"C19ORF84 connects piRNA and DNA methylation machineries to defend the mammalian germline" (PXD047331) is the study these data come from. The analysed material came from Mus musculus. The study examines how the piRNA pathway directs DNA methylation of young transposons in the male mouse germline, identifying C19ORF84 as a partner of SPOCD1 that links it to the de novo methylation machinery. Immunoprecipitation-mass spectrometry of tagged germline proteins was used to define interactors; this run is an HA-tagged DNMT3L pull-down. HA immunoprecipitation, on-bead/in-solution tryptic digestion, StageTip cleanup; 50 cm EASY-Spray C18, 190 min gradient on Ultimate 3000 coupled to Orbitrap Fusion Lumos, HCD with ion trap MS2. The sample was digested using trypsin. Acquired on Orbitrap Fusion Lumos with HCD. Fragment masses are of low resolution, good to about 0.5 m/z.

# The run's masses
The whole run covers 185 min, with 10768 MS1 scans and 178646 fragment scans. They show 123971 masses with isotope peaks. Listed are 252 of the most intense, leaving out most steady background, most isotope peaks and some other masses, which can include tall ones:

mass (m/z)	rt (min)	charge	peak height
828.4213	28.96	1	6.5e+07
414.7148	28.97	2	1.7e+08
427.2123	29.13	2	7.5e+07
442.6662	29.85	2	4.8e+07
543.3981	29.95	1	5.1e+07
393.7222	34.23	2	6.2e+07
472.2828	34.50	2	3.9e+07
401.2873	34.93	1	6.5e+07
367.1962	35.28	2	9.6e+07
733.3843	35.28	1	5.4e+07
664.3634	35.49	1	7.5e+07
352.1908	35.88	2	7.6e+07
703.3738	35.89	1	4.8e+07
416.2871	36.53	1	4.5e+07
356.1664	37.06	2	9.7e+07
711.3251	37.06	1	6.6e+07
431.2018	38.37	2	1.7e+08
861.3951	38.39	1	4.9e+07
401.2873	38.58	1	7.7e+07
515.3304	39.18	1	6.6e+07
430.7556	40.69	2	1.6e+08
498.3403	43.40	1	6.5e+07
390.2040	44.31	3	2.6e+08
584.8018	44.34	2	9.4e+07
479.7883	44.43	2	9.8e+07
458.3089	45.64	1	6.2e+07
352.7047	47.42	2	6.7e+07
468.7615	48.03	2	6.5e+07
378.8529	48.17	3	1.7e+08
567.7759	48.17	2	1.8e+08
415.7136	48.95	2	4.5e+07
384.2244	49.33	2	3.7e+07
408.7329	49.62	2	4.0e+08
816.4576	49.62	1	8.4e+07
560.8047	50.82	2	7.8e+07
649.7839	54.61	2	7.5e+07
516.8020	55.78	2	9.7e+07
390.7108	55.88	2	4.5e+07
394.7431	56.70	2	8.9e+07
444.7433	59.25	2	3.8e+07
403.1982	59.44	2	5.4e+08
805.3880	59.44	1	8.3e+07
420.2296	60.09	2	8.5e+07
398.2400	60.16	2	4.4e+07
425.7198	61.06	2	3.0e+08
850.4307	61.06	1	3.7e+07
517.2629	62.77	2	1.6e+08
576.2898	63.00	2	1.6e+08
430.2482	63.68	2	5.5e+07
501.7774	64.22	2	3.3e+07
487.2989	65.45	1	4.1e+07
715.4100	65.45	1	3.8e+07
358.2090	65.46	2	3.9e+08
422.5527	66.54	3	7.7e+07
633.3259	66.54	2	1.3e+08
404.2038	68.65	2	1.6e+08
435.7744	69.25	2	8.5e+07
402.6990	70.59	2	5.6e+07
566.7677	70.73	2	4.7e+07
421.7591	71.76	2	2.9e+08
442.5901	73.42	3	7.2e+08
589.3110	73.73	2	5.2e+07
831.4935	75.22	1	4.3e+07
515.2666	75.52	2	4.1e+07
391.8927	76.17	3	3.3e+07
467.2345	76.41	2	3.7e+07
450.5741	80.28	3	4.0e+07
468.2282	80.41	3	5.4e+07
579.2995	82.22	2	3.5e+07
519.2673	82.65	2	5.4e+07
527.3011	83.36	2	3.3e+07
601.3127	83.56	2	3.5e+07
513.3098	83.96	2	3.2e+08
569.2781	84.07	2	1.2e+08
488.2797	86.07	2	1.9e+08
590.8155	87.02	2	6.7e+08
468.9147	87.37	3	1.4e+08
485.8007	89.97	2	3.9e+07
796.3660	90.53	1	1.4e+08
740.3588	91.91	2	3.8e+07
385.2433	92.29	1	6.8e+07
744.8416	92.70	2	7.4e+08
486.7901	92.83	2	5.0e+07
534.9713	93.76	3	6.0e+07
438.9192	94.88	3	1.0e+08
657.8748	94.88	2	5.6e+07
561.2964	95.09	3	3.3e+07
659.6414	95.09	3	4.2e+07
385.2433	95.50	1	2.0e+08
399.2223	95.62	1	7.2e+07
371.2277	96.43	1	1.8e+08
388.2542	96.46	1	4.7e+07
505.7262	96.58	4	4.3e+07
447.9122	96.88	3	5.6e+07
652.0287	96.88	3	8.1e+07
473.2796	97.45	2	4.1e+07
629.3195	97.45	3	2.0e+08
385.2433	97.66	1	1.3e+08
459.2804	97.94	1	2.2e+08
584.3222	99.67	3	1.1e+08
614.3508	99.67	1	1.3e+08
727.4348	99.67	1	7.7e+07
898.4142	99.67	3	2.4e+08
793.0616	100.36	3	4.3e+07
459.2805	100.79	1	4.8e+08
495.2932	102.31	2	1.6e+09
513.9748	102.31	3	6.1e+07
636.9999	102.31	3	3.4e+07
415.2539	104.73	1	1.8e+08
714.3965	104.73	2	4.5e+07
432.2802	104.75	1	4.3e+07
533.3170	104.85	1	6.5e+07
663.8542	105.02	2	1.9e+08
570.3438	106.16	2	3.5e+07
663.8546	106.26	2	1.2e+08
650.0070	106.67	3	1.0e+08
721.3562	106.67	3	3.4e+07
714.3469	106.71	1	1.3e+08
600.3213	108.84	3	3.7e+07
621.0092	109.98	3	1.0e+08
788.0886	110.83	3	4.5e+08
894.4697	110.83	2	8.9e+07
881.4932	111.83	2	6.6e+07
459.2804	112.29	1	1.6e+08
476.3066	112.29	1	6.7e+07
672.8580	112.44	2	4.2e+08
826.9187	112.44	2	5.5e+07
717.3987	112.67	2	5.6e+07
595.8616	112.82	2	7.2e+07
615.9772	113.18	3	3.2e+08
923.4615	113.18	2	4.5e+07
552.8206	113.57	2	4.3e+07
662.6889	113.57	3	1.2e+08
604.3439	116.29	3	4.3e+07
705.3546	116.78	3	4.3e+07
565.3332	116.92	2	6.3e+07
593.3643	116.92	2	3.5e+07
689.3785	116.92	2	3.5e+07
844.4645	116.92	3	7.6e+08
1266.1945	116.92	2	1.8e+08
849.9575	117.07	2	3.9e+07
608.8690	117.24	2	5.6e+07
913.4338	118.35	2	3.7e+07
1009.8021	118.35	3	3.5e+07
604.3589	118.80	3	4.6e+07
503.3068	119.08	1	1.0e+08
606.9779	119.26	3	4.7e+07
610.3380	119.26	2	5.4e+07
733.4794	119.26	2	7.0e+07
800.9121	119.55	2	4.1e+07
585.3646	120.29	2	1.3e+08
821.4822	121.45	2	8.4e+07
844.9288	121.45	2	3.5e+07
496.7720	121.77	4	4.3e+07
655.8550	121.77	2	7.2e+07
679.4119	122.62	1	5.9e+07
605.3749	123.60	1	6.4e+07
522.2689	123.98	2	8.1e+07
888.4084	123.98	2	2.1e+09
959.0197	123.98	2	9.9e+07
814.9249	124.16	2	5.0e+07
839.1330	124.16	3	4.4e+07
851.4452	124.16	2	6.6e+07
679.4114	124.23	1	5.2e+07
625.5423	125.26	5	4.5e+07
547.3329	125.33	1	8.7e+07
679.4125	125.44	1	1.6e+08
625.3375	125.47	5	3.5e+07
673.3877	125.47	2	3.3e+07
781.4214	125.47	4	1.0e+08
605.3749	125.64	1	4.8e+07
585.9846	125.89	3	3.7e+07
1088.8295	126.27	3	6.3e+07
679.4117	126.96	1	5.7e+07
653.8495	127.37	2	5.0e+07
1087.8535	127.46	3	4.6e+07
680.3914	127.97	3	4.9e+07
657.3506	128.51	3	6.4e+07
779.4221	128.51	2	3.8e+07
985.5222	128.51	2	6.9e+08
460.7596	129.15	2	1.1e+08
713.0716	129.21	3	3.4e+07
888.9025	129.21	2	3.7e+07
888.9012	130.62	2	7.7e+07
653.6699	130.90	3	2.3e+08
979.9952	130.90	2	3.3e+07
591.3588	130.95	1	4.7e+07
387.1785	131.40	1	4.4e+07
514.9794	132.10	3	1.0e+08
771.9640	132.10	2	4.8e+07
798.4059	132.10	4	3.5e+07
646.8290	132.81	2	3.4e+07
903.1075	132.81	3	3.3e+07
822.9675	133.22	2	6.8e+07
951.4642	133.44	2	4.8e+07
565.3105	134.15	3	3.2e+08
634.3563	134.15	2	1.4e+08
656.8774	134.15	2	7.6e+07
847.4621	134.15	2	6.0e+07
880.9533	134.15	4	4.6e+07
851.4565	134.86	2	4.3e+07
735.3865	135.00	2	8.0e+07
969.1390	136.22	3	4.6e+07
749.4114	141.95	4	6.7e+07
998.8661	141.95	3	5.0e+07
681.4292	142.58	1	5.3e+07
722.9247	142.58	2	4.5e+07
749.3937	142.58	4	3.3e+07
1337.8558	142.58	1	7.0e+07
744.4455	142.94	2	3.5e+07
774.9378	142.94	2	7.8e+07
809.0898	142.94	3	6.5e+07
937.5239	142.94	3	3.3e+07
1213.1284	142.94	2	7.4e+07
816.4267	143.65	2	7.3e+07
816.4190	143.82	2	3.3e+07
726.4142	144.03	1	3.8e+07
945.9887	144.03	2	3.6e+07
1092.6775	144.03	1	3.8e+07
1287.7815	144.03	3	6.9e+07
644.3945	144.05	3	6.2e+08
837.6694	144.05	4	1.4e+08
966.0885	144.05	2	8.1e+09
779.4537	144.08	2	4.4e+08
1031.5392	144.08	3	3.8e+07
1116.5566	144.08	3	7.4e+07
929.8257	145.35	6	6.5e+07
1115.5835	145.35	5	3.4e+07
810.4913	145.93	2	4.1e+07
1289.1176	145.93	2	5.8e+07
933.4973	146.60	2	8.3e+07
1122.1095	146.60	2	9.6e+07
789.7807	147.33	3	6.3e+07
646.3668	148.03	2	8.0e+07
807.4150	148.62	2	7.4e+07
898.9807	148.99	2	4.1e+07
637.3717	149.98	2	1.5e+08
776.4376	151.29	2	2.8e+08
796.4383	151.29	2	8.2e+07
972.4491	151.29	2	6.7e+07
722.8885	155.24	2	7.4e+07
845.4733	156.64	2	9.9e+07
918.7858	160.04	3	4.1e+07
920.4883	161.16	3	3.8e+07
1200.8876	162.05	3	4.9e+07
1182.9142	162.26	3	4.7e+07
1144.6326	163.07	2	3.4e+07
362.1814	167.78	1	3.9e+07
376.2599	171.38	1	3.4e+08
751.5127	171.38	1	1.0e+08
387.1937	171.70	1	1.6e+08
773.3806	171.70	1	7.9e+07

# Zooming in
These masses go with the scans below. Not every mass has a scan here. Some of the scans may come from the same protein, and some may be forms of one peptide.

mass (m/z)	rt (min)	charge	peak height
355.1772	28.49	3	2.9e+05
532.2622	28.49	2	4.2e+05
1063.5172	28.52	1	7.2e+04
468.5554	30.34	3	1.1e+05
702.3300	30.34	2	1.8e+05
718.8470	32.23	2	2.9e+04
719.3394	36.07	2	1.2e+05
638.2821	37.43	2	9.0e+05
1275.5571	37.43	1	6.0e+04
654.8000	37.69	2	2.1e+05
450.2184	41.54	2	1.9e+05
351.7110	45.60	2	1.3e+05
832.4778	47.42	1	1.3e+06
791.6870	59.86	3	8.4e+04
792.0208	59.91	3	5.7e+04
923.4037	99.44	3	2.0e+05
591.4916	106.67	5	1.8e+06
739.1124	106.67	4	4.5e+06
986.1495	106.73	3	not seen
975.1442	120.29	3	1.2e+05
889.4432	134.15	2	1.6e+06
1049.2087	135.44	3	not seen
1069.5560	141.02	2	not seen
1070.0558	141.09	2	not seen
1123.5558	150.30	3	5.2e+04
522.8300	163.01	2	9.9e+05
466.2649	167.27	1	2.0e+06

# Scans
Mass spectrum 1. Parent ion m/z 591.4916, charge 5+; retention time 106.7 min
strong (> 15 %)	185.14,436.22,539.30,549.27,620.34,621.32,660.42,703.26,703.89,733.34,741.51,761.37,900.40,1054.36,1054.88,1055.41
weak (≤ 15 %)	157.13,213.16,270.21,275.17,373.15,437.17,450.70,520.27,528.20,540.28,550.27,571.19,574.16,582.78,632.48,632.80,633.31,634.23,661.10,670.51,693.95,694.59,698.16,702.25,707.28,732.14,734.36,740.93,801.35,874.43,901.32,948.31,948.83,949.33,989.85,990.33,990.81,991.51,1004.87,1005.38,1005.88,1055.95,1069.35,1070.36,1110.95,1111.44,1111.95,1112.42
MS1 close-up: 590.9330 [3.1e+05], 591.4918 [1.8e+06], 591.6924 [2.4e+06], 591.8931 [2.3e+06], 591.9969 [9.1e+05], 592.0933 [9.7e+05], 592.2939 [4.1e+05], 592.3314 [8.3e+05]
Interpreted peaks: [(436.22, "y3 +FNR"), (549.27, "y4 +I"), (275.17, "y4²⁺"), (620.34, "y5 +A"), (733.34, "y6 +L"), (661.10, "y11²⁺"), (520.27, "y13³⁺ +HT"), (213.16, "b2 +VI"), (698.16, "b12²⁺"), (989.85, "b17²⁺"), (660.42, "b17³⁺"), (1054.88, "b18²⁺ +E"), (703.26, "b18³⁺"), (1110.95, "b19²⁺ +L"), (157.13, "y1-H2O"), (185.14, "a2"), (437.17, "y3 isotope"), (550.27, "y4 isotope"), (621.32, "y5 isotope"), (734.36, "y6 isotope")]
Proposed sequence: VIAQYHAVM(+15.99)NDHHTSEEELLAIFNR - 90%
Protein: Cell growth-regulating nucleolar protein (Lyar, Q08288)

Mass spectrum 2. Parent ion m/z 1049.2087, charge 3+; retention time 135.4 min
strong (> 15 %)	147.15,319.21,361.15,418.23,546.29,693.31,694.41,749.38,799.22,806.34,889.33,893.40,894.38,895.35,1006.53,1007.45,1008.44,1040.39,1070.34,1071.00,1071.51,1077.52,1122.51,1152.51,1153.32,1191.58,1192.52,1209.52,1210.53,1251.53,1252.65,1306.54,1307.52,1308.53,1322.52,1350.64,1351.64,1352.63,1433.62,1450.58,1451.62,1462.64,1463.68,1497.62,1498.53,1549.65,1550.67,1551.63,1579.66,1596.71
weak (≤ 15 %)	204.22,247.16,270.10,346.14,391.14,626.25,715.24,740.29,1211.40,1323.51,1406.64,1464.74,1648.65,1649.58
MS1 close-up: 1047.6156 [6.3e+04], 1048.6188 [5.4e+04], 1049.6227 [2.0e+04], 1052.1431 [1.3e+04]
Interpreted peaks: [(147.15, "y1 +K"), (319.21, "y3 +DG"), (418.23, "y4 +V"), (546.29, "y5 +Q"), (693.31, "y6 +F"), (806.34, "y7 +L"), (893.40, "y8 +S"), (1006.53, "y9 +I"), (1077.52, "y10 +A"), (1191.58, "y11 +N"), (1306.54, "y12 +D"), (1462.64, "y14 +GV"), (1549.65, "y15 +S"), (1648.65, "y16 +V"), (1152.51, "b11"), (1251.53, "b12 +V"), (626.25, "b12²⁺"), (1350.64, "b13 +V"), (1497.62, "b14 +M(+15.99)"), (749.38, "b14²⁺"), (1596.71, "b15 +V"), (1071.00, "b21²⁺"), (889.33, "y17-H2O²⁺"), (270.10, "b3-H2O"), (799.22, "b7 or b15²⁺"), (694.41, "y6 isotope"), (894.38, "y8 isotope"), (1007.45, "y9 isotope"), (1153.32, "b11 isotope"), (1192.52, "y11 isotope"), (1252.65, "b12 isotope"), (1307.52, "y12 isotope"), (1351.64, "b13 isotope"), (1463.68, "y14 isotope"), (1498.53, "b14 isotope"), (1550.67, "y15 isotope"), (1649.58, "y16 isotope")]
Proposed sequence: ISSVQFHPGAQVVM(+15.99)VSGVDNAISLFQVDGK - 99%
Protein: U3 small nucleolar RNA-associated protein 18 homolog (Utp18, Q5SSI6)

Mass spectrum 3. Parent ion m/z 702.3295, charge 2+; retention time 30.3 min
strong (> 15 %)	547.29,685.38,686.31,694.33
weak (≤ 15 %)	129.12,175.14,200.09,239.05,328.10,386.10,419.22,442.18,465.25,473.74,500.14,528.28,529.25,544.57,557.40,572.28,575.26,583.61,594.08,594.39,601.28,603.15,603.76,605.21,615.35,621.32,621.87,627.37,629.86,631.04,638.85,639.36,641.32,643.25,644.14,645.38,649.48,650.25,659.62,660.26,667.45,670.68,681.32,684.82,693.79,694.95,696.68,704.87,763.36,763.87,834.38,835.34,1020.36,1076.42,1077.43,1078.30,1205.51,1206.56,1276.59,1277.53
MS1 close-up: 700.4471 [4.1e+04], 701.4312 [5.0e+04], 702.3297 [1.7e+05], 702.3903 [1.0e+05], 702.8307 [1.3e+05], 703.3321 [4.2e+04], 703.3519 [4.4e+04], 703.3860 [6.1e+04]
Interpreted peaks: [(175.14, "y1 +R"), (547.29, "y5"), (763.36, "y7 +SE"), (834.38, "y8 +A"), (1076.42, "y11 +GGQ"), (200.09, "b2 +KA"), (328.10, "b3 +Q"), (442.18, "b5 +GG"), (641.32, "b7 +QA"), (529.25, "y5-H2O")]
Proposed sequence: KAQGGQASEEGADR - 99%
Protein: Cell growth-regulating nucleolar protein (Lyar, Q08288)

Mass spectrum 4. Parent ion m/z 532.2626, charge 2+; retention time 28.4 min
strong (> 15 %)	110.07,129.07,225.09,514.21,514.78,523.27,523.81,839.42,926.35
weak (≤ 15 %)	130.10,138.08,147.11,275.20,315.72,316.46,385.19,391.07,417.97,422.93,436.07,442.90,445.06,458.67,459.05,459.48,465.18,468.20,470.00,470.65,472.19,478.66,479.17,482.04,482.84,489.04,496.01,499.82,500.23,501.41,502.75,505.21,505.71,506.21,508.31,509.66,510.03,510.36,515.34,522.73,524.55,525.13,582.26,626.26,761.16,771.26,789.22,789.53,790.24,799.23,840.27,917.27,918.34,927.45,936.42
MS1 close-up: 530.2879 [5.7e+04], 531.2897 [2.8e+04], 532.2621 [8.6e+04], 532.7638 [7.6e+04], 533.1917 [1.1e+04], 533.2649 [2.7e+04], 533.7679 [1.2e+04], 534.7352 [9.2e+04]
Interpreted peaks: [(147.11, "y1 +K"), (275.20, "y2 +K"), (582.26, "y5 +SGY"), (839.42, "y8 +GAE"), (926.35, "y9 +S"), (225.09, "b2 +HS"), (626.26, "b7"), (789.22, "b8 +Y"), (917.27, "b9 +K"), (129.07, "y1-H2O"), (771.26, "b8-H2O"), (523.27, "prec-H2O²⁺"), (840.27, "y8 isotope"), (918.34, "b9 isotope"), (927.45, "y9 isotope")]
Proposed sequence: HSGAESGYKK - 99%
Protein: Cell growth-regulating nucleolar protein (Lyar, Q08288)

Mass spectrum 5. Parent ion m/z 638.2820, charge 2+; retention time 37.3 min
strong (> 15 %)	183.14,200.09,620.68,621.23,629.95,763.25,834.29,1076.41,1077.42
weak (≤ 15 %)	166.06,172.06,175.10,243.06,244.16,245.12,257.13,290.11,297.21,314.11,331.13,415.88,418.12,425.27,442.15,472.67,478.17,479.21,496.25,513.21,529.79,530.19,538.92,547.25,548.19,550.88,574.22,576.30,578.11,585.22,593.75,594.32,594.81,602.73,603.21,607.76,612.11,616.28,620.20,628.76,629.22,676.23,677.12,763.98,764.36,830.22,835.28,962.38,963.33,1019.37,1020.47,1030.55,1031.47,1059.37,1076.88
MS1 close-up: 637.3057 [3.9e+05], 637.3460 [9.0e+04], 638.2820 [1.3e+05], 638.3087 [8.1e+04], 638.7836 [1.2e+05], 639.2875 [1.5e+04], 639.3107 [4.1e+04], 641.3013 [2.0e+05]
Against scan 3, the neutral mass is about 128.10 Da lighter. The peaks in common include that scan's y1, y5, y7, y8 and y11. Moved by the same mass: scan 3's b3 to 200.09 (b2 here), b5 to 314.11 (b4 here), b7 to 513.21 (b6 here).
Interpreted peaks: [(175.10, "y1 +R"), (290.11, "y2 +D"), (418.12, "y4 +GA"), (547.25, "y5 +E"), (676.23, "y6 +E"), (763.25, "y7 +S"), (834.29, "y8 +A"), (962.38, "y9 +Q"), (1019.37, "y10 +G"), (1076.41, "y11 +G"), (602.73, "y12²⁺ +Q"), (200.09, "b2 +AQ"), (257.13, "b3 +G"), (314.11, "b4 +G"), (442.15, "b5 +Q"), (513.21, "b6 +A"), (1059.37, "y11-NH3"), (593.75, "y12-H2O²⁺"), (183.14, "b2-NH3"), (297.21, "b4-NH3"), (425.27, "b5-NH3"), (496.25, "b6-NH3"), (172.06, "a2"), (629.22, "prec-H2O²⁺"), (548.19, "y5 isotope"), (677.12, "y6 isotope"), (835.28, "y8 isotope"), (963.33, "y9 isotope"), (1020.47, "y10 isotope")]
Proposed sequence: AQGGQASEEGADR - 99%
Protein: Cell growth-regulating nucleolar protein (Lyar, Q08288)

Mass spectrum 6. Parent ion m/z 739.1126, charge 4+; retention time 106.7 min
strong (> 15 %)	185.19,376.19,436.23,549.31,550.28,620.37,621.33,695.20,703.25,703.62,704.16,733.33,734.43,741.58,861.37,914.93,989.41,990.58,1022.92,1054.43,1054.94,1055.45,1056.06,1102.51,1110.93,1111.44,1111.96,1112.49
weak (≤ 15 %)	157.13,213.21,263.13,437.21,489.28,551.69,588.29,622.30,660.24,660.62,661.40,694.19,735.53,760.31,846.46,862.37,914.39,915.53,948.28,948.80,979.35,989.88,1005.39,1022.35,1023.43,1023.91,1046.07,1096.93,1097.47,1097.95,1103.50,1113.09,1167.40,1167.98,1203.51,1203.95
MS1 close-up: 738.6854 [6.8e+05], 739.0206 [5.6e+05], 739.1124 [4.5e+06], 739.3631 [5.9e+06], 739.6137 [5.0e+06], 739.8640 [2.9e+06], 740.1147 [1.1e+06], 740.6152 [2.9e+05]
The same neutral mass as scan 1, in a different charge state and at about the same time. Shared peaks include that scan's b17²⁺, b18²⁺, b18³⁺, b19²⁺, y3, y4, y5 and y6.
Interpreted peaks: [(436.23, "y3 +FNR"), (549.31, "y4 +I"), (620.37, "y5 +A"), (733.33, "y6 +L"), (846.46, "y7 +L"), (914.93, "y23³⁺"), (213.21, "b2 +VI"), (861.37, "b15²⁺"), (989.88, "b17²⁺ +EE"), (1054.94, "b18²⁺ +E"), (703.62, "b18³⁺"), (1111.44, "b19²⁺ +L"), (1167.98, "b20²⁺ +L"), (1203.51, "b21²⁺ +A"), (157.13, "y1-H2O"), (185.19, "a2"), (437.21, "y3 isotope"), (550.28, "y4 isotope"), (621.33, "y5 isotope"), (734.43, "y6 isotope")]
Proposed sequence: VIAQYHAVM(+15.99)NDHHTSEEELLAIFNR - 90%
Protein: Cell growth-regulating nucleolar protein (Lyar, Q08288)

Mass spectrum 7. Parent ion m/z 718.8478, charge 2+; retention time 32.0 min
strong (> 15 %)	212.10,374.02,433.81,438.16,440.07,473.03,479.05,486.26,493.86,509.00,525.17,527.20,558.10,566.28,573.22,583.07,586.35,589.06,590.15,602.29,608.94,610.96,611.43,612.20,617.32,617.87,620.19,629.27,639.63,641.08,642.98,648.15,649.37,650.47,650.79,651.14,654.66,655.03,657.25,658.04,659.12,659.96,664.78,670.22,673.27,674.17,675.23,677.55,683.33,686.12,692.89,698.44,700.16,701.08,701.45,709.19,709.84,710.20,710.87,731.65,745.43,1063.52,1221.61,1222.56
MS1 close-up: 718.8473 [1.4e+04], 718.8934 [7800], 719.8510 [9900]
Interpreted peaks: [(1063.52, "y9"), (583.07, "y10²⁺ +T"), (1221.61, "y11 +G"), (611.43, "y11²⁺"), (374.02, "b4"), (586.35, "b6-H2O"), (709.84, "prec-H2O²⁺")]
Proposed sequence: TNGTTEEQTEAKK - 90%
Protein: Cell growth-regulating nucleolar protein (Lyar, Q08288)

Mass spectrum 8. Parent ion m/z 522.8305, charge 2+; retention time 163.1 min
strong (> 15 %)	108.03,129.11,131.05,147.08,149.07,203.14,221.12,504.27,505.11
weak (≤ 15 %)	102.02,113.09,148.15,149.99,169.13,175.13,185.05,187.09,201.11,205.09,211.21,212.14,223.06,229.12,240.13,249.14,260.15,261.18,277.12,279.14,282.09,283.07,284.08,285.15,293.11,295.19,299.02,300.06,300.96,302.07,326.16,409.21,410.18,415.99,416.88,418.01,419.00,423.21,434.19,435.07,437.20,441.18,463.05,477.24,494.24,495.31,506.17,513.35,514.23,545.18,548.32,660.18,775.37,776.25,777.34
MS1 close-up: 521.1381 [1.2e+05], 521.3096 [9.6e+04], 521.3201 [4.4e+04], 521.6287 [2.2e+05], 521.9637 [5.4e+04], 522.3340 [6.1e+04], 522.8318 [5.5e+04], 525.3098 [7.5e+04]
Interpreted peaks: none
Proposed sequence: unknown

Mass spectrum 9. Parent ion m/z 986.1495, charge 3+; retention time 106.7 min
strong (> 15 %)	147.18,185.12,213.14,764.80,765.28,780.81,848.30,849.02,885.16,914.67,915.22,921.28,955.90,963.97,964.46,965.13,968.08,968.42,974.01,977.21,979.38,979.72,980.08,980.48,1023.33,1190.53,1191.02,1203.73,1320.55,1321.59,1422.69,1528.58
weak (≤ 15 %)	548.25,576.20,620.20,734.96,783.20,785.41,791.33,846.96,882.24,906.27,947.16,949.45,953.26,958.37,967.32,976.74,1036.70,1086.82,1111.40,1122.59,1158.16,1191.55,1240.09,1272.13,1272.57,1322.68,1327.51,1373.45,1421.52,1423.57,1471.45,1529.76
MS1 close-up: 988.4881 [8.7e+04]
Interpreted peaks: [(620.20, "y5"), (1320.55, "y11"), (906.27, "y15²⁺"), (1086.82, "y18²⁺ +VM(+15.99)N(+0.98)"), (1191.02, "y20²⁺ +HA"), (1272.57, "y21²⁺ +Y"), (915.22, "y23³⁺ +AQ"), (213.14, "b2 +VI"), (1111.40, "b19²⁺"), (1203.73, "b21²⁺ +LA"), (185.12, "a2"), (979.72, "prec-H2O³⁺"), (1321.59, "y11 isotope")]
Proposed sequence: VIAQYHAVM(+15.99)N(+0.98)DHHTSEEELLAIFNR isolated at M+2 - 40%; VIAQYHAVM(+15.99)NDHHTSEEELLAIFNR isolated at M+3 - 30%; VIAQYHAVM(+15.99)NDHHTSEEELLAIFN(+0.98)R isolated at M+2 - 10%
The extra dalton could be deamidation or an isotope peak.
Protein: Cell growth-regulating nucleolar protein (Lyar, Q08288), if the peptide is right

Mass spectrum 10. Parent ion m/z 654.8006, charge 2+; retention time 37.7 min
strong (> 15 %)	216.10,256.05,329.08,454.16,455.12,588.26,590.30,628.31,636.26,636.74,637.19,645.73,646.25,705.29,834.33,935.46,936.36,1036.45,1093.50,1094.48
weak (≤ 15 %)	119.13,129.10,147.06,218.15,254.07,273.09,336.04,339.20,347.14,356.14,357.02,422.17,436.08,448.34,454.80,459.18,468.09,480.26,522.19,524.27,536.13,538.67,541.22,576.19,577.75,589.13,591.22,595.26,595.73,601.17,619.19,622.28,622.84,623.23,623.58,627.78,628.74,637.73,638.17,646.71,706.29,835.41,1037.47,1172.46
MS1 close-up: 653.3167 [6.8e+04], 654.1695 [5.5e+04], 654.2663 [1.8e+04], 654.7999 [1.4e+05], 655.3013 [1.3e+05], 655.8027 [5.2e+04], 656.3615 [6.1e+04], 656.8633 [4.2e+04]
Interpreted peaks: [(147.06, "y1 +K"), (218.15, "y2 +A"), (347.14, "y3 +E"), (448.34, "y4 +T"), (705.29, "y6 +EQ"), (834.33, "y7 +E"), (935.46, "y8 +T"), (1036.45, "y9 +T"), (1093.50, "y10 +G"), (216.10, "b2 +TN"), (273.09, "b3 +G"), (129.10, "y1-H2O"), (459.18, "y8-H2O²⁺"), (595.26, "y11-H2O²⁺"), (256.05, "b3-NH3"), (356.14, "b4-H2O"), (357.02, "b4-NH3"), (645.73, "prec-H2O²⁺"), (706.29, "y6 isotope"), (835.41, "y7 isotope"), (936.36, "y8 isotope"), (1037.47, "y9 isotope"), (1094.48, "y10 isotope")]
Proposed sequence: TNGTTEEQTEAK - 99%
Protein: Cell growth-regulating nucleolar protein (Lyar, Q08288)

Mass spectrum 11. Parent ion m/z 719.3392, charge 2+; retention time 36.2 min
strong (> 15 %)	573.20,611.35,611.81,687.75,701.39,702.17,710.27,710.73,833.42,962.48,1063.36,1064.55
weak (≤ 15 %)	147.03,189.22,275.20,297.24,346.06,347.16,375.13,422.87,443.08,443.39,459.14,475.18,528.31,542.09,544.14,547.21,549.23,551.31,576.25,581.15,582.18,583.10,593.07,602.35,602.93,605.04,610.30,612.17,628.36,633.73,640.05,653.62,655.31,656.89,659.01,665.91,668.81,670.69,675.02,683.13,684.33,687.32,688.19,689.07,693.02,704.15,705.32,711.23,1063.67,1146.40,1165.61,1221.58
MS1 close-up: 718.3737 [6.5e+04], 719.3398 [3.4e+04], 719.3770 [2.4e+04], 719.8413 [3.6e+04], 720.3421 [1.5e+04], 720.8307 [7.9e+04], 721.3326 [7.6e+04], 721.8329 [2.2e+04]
Interpreted peaks: [(147.03, "y1 +K"), (275.20, "y2 +K"), (475.18, "y4 +EA"), (576.25, "y5 +T"), (833.42, "y7 +EQ"), (962.48, "y8 +E"), (1221.58, "y11 +GTT"), (611.35, "y11²⁺"), (668.81, "y12²⁺ +N(+0.98)"), (375.13, "b4"), (687.32, "y6-NH3"), (459.14, "b5-NH3"), (1146.40, "b11-NH3"), (189.22, "a2"), (347.16, "a4"), (710.73, "prec-H2O²⁺")]
Proposed sequence: TN(+0.98)GTTEEQTEAKK - 98%
Protein: Cell growth-regulating nucleolar protein (Lyar, Q08288)

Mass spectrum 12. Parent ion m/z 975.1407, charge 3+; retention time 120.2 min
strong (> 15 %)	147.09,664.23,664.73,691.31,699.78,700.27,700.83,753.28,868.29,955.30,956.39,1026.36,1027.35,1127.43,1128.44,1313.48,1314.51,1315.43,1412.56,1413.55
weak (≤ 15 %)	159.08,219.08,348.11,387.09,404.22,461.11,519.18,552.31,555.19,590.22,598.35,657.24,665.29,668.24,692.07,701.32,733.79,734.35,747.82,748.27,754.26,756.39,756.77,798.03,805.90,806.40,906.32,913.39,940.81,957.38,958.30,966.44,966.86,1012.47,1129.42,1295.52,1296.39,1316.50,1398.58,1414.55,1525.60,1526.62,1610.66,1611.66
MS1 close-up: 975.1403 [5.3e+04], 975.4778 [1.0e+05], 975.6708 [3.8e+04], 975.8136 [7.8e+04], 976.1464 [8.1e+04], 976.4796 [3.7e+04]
Interpreted peaks: [(147.09, "y1 +K"), (404.22, "y4 +GEA"), (519.18, "y5 +D"), (590.22, "y6 +A"), (753.28, "y7 +Y"), (868.29, "y8 +D"), (955.30, "y9 +S"), (1026.36, "y10 +A"), (1127.43, "y11 +T"), (1313.48, "y12 +W"), (657.24, "y12²⁺"), (1412.56, "y13 +V"), (1525.60, "y14 +L"), (219.08, "b2 +AM(+15.99)"), (348.11, "b3 +E"), (461.11, "b4 +L"), (913.39, "b8"), (1012.47, "b9 +V"), (664.23, "b12²⁺ +SNN"), (1398.58, "b13 +A"), (699.78, "b13²⁺"), (756.39, "b14²⁺ +L"), (1610.66, "b15 +V"), (806.40, "b15²⁺"), (387.09, "y4-NH3"), (1295.52, "y12-H2O"), (668.24, "b6-H2O"), (691.31, "b13-NH3²⁺ or b13-H2O²⁺"), (159.08, "imm. W"), (1027.35, "y10 isotope"), (1128.44, "y11 isotope"), (1296.39, "y12-H2O isotope"), (1314.51, "y12 isotope"), (1413.55, "y13 isotope"), (1526.62, "y14 isotope"), (1611.66, "b15 isotope")]
Proposed sequence: AM(+15.99)ELKPLNVSNNALVWTASDYADGEAK - 99%
Protein: E3 SUMO-protein ligase RanBP2 (Ranbp2, Q9ERU9)

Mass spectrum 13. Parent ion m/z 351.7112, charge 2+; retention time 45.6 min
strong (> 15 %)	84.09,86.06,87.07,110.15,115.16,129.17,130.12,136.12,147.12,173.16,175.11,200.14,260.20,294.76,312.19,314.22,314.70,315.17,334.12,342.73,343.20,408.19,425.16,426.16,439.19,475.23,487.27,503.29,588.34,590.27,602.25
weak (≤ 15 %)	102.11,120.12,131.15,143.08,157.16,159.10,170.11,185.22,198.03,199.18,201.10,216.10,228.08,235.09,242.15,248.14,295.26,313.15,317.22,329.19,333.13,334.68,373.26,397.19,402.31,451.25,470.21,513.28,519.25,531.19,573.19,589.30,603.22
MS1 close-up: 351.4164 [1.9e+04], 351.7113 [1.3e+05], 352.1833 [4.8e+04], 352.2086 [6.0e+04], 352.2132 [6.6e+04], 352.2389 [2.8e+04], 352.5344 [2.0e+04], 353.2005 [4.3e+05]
Interpreted peaks: [(147.12, "y1 +K"), (260.20, "y2 +I"), (373.26, "y3 +I"), (487.27, "y4 +N"), (588.34, "y5 +T"), (294.76, "y5²⁺"), (115.16, "b2 +GG"), (216.10, "b3 +T"), (129.17, "y1-H2O"), (242.15, "y2-H2O"), (198.03, "b3-H2O"), (312.19, "b4-H2O"), (425.16, "b5-H2O"), (426.16, "b5-NH3"), (342.73, "prec-H2O²⁺"), (86.06, "imm. L/I"), (589.30, "y5 isotope")]
Proposed sequence: GGTNIIK - 95%
Protein: Casein kinase II subunit alpha' (Csnk2a2, O54833)

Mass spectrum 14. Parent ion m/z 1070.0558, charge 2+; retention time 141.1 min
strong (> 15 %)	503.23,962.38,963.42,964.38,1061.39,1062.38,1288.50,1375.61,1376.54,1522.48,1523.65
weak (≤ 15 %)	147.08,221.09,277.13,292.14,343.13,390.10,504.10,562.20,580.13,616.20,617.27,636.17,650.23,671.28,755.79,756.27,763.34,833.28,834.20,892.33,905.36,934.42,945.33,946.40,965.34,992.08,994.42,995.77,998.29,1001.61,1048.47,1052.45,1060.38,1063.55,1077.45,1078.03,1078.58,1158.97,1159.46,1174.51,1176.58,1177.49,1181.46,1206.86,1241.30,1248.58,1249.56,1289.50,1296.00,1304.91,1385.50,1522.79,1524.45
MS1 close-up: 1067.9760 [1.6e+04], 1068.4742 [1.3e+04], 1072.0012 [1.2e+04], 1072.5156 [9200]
Interpreted peaks: [(636.17, "y5"), (962.38, "y8 +PQT"), (1061.39, "y9 +V"), (1174.51, "y10 +I"), (1288.50, "y11 +N"), (1375.61, "y12 +S"), (1522.79, "y13 +F"), (503.23, "b4"), (616.20, "b5 +L"), (763.34, "b6 +F"), (964.38, "b8 +SN"), (1077.45, "b9 +I"), (1176.58, "b10 +V"), (945.33, "y8-NH3"), (833.28, "b7-NH3"), (1159.46, "b10-NH3"), (504.10, "b4 isotope"), (617.27, "b5 isotope"), (963.42, "y8 isotope"), (965.34, "b8 isotope"), (1062.38, "y9 isotope"), (1289.50, "y11 isotope"), (1376.54, "y12 isotope")]
Proposed sequence: IIM(+15.99)ELFSNIVPQTAENFR isolated at M+1 - 90%
Protein: E3 SUMO-protein ligase RanBP2 (Ranbp2, Q9ERU9)

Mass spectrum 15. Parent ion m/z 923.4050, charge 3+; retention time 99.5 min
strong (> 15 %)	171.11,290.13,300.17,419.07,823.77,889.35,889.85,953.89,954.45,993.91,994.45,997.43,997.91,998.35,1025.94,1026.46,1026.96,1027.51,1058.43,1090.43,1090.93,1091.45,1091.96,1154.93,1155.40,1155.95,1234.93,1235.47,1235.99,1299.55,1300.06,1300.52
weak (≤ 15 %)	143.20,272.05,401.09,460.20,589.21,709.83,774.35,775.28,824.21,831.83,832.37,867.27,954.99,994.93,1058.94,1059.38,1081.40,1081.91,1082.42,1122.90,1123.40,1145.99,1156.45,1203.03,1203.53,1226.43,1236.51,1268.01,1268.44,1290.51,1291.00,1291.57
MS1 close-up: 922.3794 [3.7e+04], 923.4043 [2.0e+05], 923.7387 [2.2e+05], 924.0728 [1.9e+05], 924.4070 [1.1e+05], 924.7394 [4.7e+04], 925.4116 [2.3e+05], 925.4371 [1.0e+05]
Interpreted peaks: [(709.83, "y12²⁺"), (774.35, "y13²⁺ +E"), (832.37, "y14²⁺ +D"), (889.85, "y15²⁺ +D"), (953.89, "y16²⁺ +E"), (997.43, "y17²⁺ +S"), (1025.94, "y18²⁺ +G"), (1090.93, "y19²⁺ +E"), (1155.40, "y20²⁺ +E"), (1235.47, "y21²⁺ +C(+57.02)"), (1299.55, "y22²⁺ +E"), (171.11, "b2 +AV"), (300.17, "b3 +E"), (460.20, "b4 +C(+57.02)"), (589.21, "b5 +E"), (775.28, "b7 +EG"), (143.20, "a2"), (272.05, "a3")]
Proposed sequence: AVEC(+57.02)EEGSEDDESLREM(+15.99)VELAAQR - 90%
Protein: Cleavage and polyadenylation specificity factor subunit 3 (Cpsf3, Q9QXK7)

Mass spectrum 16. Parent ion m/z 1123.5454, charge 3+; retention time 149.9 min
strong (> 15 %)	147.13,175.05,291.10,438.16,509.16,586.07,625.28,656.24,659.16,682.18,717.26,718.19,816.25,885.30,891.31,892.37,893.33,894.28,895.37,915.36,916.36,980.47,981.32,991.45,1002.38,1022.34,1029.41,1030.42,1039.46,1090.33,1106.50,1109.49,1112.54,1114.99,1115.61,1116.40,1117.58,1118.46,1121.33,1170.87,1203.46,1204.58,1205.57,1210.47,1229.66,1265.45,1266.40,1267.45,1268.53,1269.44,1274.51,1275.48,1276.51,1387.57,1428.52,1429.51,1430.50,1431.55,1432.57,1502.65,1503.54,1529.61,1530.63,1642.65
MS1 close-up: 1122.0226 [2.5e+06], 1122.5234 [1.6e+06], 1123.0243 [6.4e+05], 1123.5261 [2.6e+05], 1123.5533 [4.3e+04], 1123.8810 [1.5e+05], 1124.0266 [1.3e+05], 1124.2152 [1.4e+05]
Interpreted peaks: [(147.13, "y1 +K"), (291.10, "y3 +GS"), (438.16, "y4 +F"), (656.24, "y6 +FA"), (915.36, "y9 +SGD"), (1029.41, "y10 +N"), (1116.40, "y11 +S"), (1203.46, "y12 +S"), (1274.51, "y13 +A"), (1387.57, "y14 +L"), (1502.65, "y15 +D"), (625.28, "b6"), (885.30, "b8 +LF"), (991.45, "b20²⁺"), (1170.87, "b24²⁺"), (1430.50, "b29²⁺"), (980.47, "y20-H2O²⁺"), (509.16, "y5 or b5-NH3"), (1117.58, "prec-H2O³⁺"), (1204.58, "y12 isotope"), (1275.48, "y13 isotope"), (1503.54, "y15 isotope")]
Proposed sequence: GENKPVLFGFGSGTGLSFADLASSNSGDFAFGSK - 90%
Protein: E3 SUMO-protein ligase RanBP2 (Ranbp2, Q9ERU9)

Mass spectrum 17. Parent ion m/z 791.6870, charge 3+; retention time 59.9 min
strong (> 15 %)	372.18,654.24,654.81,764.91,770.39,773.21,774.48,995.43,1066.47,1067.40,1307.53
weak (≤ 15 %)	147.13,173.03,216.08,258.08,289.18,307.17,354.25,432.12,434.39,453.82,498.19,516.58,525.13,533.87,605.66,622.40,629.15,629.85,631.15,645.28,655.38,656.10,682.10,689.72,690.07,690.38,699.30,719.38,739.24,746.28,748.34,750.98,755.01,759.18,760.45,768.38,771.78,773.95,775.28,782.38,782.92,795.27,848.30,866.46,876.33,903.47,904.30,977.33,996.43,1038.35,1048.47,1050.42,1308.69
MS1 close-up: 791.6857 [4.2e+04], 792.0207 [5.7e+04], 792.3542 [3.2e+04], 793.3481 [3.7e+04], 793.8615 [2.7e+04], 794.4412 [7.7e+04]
Interpreted peaks: [(147.13, "y1 +K"), (372.18, "y3 +PQ"), (903.47, "y9"), (605.66, "y11²⁺ +C(+57.02)M(+15.99)"), (1307.53, "y12 +P"), (654.24, "y12²⁺"), (689.72, "y13²⁺ +A"), (795.27, "b7"), (866.46, "b8 +A"), (995.43, "b9 +E"), (498.19, "b9²⁺"), (1066.47, "b10 +A"), (533.87, "b10²⁺"), (258.08, "y2-NH3"), (354.25, "y3-H2O"), (645.28, "y12-H2O²⁺"), (848.30, "b8-H2O"), (977.33, "b9-H2O"), (1048.47, "b10-H2O"), (1050.42, "y10 or b20²⁺"), (904.30, "y9 isotope"), (996.43, "b9 isotope"), (1067.40, "b10 isotope"), (1308.69, "y12 isotope")]
Proposed sequence: EGIHTEQAEAPC(+57.02)M(+15.99)GSQASTPQK - 99%
Protein: Zinc finger protein 467 (Znf467, Q8JZL0)

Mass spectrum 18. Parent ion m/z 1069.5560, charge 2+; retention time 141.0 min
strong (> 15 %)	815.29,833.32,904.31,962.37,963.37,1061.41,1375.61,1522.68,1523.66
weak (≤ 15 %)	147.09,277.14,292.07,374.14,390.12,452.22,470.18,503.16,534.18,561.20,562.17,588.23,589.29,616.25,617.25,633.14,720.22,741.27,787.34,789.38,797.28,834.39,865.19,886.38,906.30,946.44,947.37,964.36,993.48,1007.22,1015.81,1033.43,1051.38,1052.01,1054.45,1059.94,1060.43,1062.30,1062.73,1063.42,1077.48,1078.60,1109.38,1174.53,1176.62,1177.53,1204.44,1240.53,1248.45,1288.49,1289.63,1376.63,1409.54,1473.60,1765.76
Interpreted peaks: [(865.19, "y7"), (962.37, "y8 +P"), (1061.41, "y9 +V"), (1174.53, "y10 +I"), (1288.49, "y11 +N"), (1375.61, "y12 +S"), (1522.68, "y13 +F"), (374.14, "b3 +IIM(+15.99)"), (503.16, "b4 +E"), (616.25, "b5 +L"), (964.36, "b8 +FSN"), (1077.48, "b9 +I"), (1176.62, "b10 +V"), (720.22, "y6-NH3"), (833.32, "b7-NH3"), (946.44, "b8-H2O"), (588.23, "a5"), (834.39, "b7-NH3 isotope"), (963.37, "y8 isotope"), (1062.30, "y9 isotope"), (1078.60, "b9 isotope"), (1289.63, "y11 isotope"), (1376.63, "y12 isotope"), (1523.66, "y13 isotope")]
Proposed sequence: IIM(+15.99)ELFSNIVPQTAENFR - 99%
Protein: E3 SUMO-protein ligase RanBP2 (Ranbp2, Q9ERU9)

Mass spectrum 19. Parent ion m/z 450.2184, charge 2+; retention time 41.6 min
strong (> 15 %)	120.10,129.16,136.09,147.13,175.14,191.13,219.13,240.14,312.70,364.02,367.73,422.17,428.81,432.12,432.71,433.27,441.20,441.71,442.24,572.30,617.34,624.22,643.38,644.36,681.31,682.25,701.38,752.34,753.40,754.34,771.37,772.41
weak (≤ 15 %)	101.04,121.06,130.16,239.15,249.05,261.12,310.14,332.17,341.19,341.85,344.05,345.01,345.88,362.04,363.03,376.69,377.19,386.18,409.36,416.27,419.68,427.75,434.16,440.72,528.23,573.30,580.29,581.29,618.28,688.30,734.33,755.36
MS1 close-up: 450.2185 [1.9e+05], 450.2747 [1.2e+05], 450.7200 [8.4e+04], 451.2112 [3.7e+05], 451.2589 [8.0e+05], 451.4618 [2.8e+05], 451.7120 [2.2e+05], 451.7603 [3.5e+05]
Interpreted peaks: [(147.13, "y1 +K"), (261.12, "y2 +N"), (332.17, "y3 +A"), (433.27, "y4 +T"), (580.29, "y5 +M(+15.99)"), (681.31, "y6 +T"), (341.19, "y6²⁺"), (752.34, "y7 +A"), (376.69, "y7²⁺"), (219.13, "b2 +FA"), (129.16, "y1-H2O"), (416.27, "y4-NH3"), (734.33, "y7-H2O"), (191.13, "a2"), (441.71, "prec-H2O²⁺"), (434.16, "y4 isotope"), (682.25, "y6 isotope")]
Proposed sequence: FATM(+15.99)TANK - 99%
Protein: E3 SUMO-protein ligase RanBP2 (Ranbp2, Q9ERU9)

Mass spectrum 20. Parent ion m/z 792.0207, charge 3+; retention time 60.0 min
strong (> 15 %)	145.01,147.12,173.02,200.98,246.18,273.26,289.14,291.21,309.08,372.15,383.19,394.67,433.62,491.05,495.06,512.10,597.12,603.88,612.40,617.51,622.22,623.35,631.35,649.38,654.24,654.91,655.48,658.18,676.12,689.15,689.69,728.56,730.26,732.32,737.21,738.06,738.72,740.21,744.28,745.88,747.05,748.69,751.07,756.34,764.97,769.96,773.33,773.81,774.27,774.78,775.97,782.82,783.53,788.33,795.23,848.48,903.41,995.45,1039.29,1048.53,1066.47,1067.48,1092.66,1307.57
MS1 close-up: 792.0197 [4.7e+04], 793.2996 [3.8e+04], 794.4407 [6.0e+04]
Interpreted peaks: [(147.12, "y1 +K"), (372.15, "y3 +PQ"), (631.35, "y6 +AST"), (903.41, "y9 +GSQ"), (1307.57, "y12 +PC(+57.02)M(+15.99)"), (654.24, "y12²⁺"), (689.69, "y13²⁺ +A"), (748.69, "y21³⁺"), (795.23, "b7"), (433.62, "b8²⁺ +A"), (995.45, "b9 +E"), (1066.47, "b10 +A"), (649.38, "b6-H2O"), (848.48, "b8-H2O"), (1048.53, "b10-H2O"), (1067.48, "b10 isotope")]
Proposed sequence: EGIHTEQAEAPC(+57.02)M(+15.99)GSQASTPQK isolated at M+1 - 85%
Protein: Zinc finger protein 467 (Znf467, Q8JZL0)

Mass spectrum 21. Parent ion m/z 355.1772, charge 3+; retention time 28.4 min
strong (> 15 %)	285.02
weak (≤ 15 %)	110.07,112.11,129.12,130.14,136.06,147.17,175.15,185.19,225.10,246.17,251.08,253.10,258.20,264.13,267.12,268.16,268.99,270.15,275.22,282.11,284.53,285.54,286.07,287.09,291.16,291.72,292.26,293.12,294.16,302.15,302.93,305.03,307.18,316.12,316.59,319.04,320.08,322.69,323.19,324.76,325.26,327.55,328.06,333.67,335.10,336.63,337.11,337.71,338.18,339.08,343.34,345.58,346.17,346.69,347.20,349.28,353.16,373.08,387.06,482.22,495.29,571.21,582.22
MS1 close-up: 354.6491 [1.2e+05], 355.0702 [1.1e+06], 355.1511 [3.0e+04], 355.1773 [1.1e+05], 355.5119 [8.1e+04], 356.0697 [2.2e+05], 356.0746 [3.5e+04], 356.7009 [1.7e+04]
Interpreted peaks: [(495.29, "y4"), (291.72, "y5²⁺ +S"), (225.10, "b2 +HS"), (282.11, "b3 +G"), (353.16, "b4 +A"), (482.22, "b5 +E"), (285.02, "b6²⁺ +S"), (129.12, "y1-H2O")]
Proposed sequence: HSGAESGYKK - 99%
Protein: Cell growth-regulating nucleolar protein (Lyar, Q08288)

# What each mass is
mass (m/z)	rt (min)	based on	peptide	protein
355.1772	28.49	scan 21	HSGAESGYKK	Lyar
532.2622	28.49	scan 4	HSGAESGYKK	Lyar
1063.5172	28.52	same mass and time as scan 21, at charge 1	HSGAESGYKK	Lyar
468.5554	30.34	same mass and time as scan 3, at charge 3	KAQGGQASEEGADR	Lyar
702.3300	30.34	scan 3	KAQGGQASEEGADR	Lyar
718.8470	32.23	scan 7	TNGTTEEQTEAKK	Lyar
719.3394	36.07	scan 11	TN(+0.98)GTTEEQTEAKK	Lyar
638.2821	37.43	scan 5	AQGGQASEEGADR	Lyar
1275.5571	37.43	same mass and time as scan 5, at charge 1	AQGGQASEEGADR	Lyar
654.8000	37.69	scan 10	TNGTTEEQTEAK	Lyar
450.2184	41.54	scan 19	FATM(+15.99)TANK	Ranbp2
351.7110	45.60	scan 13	GGTNIIK	Csnk2a2
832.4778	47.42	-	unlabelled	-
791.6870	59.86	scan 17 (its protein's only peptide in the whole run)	EGIHTEQAEAPC(+57.02)M(+15.99)GSQASTPQK	Znf467 (rests on one peptide)
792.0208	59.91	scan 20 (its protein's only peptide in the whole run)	EGIHTEQAEAPC(+57.02)M(+15.99)GSQASTPQK isolated at M+1	Znf467 (rests on one peptide)
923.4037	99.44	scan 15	AVEC(+57.02)EEGSEDDESLREM(+15.99)VELAAQR	Cpsf3
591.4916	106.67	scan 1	VIAQYHAVM(+15.99)NDHHTSEEELLAIFNR	Lyar
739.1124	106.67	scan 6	VIAQYHAVM(+15.99)NDHHTSEEELLAIFNR	Lyar
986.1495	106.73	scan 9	VIAQYHAVM(+15.99)N(+0.98)DHHTSEEELLAIFNR isolated at M+2 (only a guess)	Lyar, if the peptide is right
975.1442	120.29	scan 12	AM(+15.99)ELKPLNVSNNALVWTASDYADGEAK	Ranbp2
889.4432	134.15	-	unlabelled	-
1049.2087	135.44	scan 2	ISSVQFHPGAQVVM(+15.99)VSGVDNAISLFQVDGK	Utp18
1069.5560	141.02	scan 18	IIM(+15.99)ELFSNIVPQTAENFR	Ranbp2
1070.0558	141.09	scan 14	IIM(+15.99)ELFSNIVPQTAENFR isolated at M+1	Ranbp2
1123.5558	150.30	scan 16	GENKPVLFGFGSGTGLSFADLASSNSGDFAFGSK	Ranbp2
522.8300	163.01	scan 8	unlabelled	-
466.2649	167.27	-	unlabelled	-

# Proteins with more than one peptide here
- Scans 1, 3, 4, 5, 6, 7, 10, 11 and 21: 6 peptides of Cell growth-regulating nucleolar protein (Lyar, Q08288). These scans cover residues 171-183, 246-259, 284-293 and 345-369 of its 388 residues. Scan 9 may belong here too.
- Scans 12, 14, 16, 18 and 19: 4 peptides of E3 SUMO-protein ligase RanBP2 (Ranbp2, Q9ERU9). These scans cover residues 1403-1410, 2667-2700, 2819-2845 and 2909-2926 of its 3053 residues.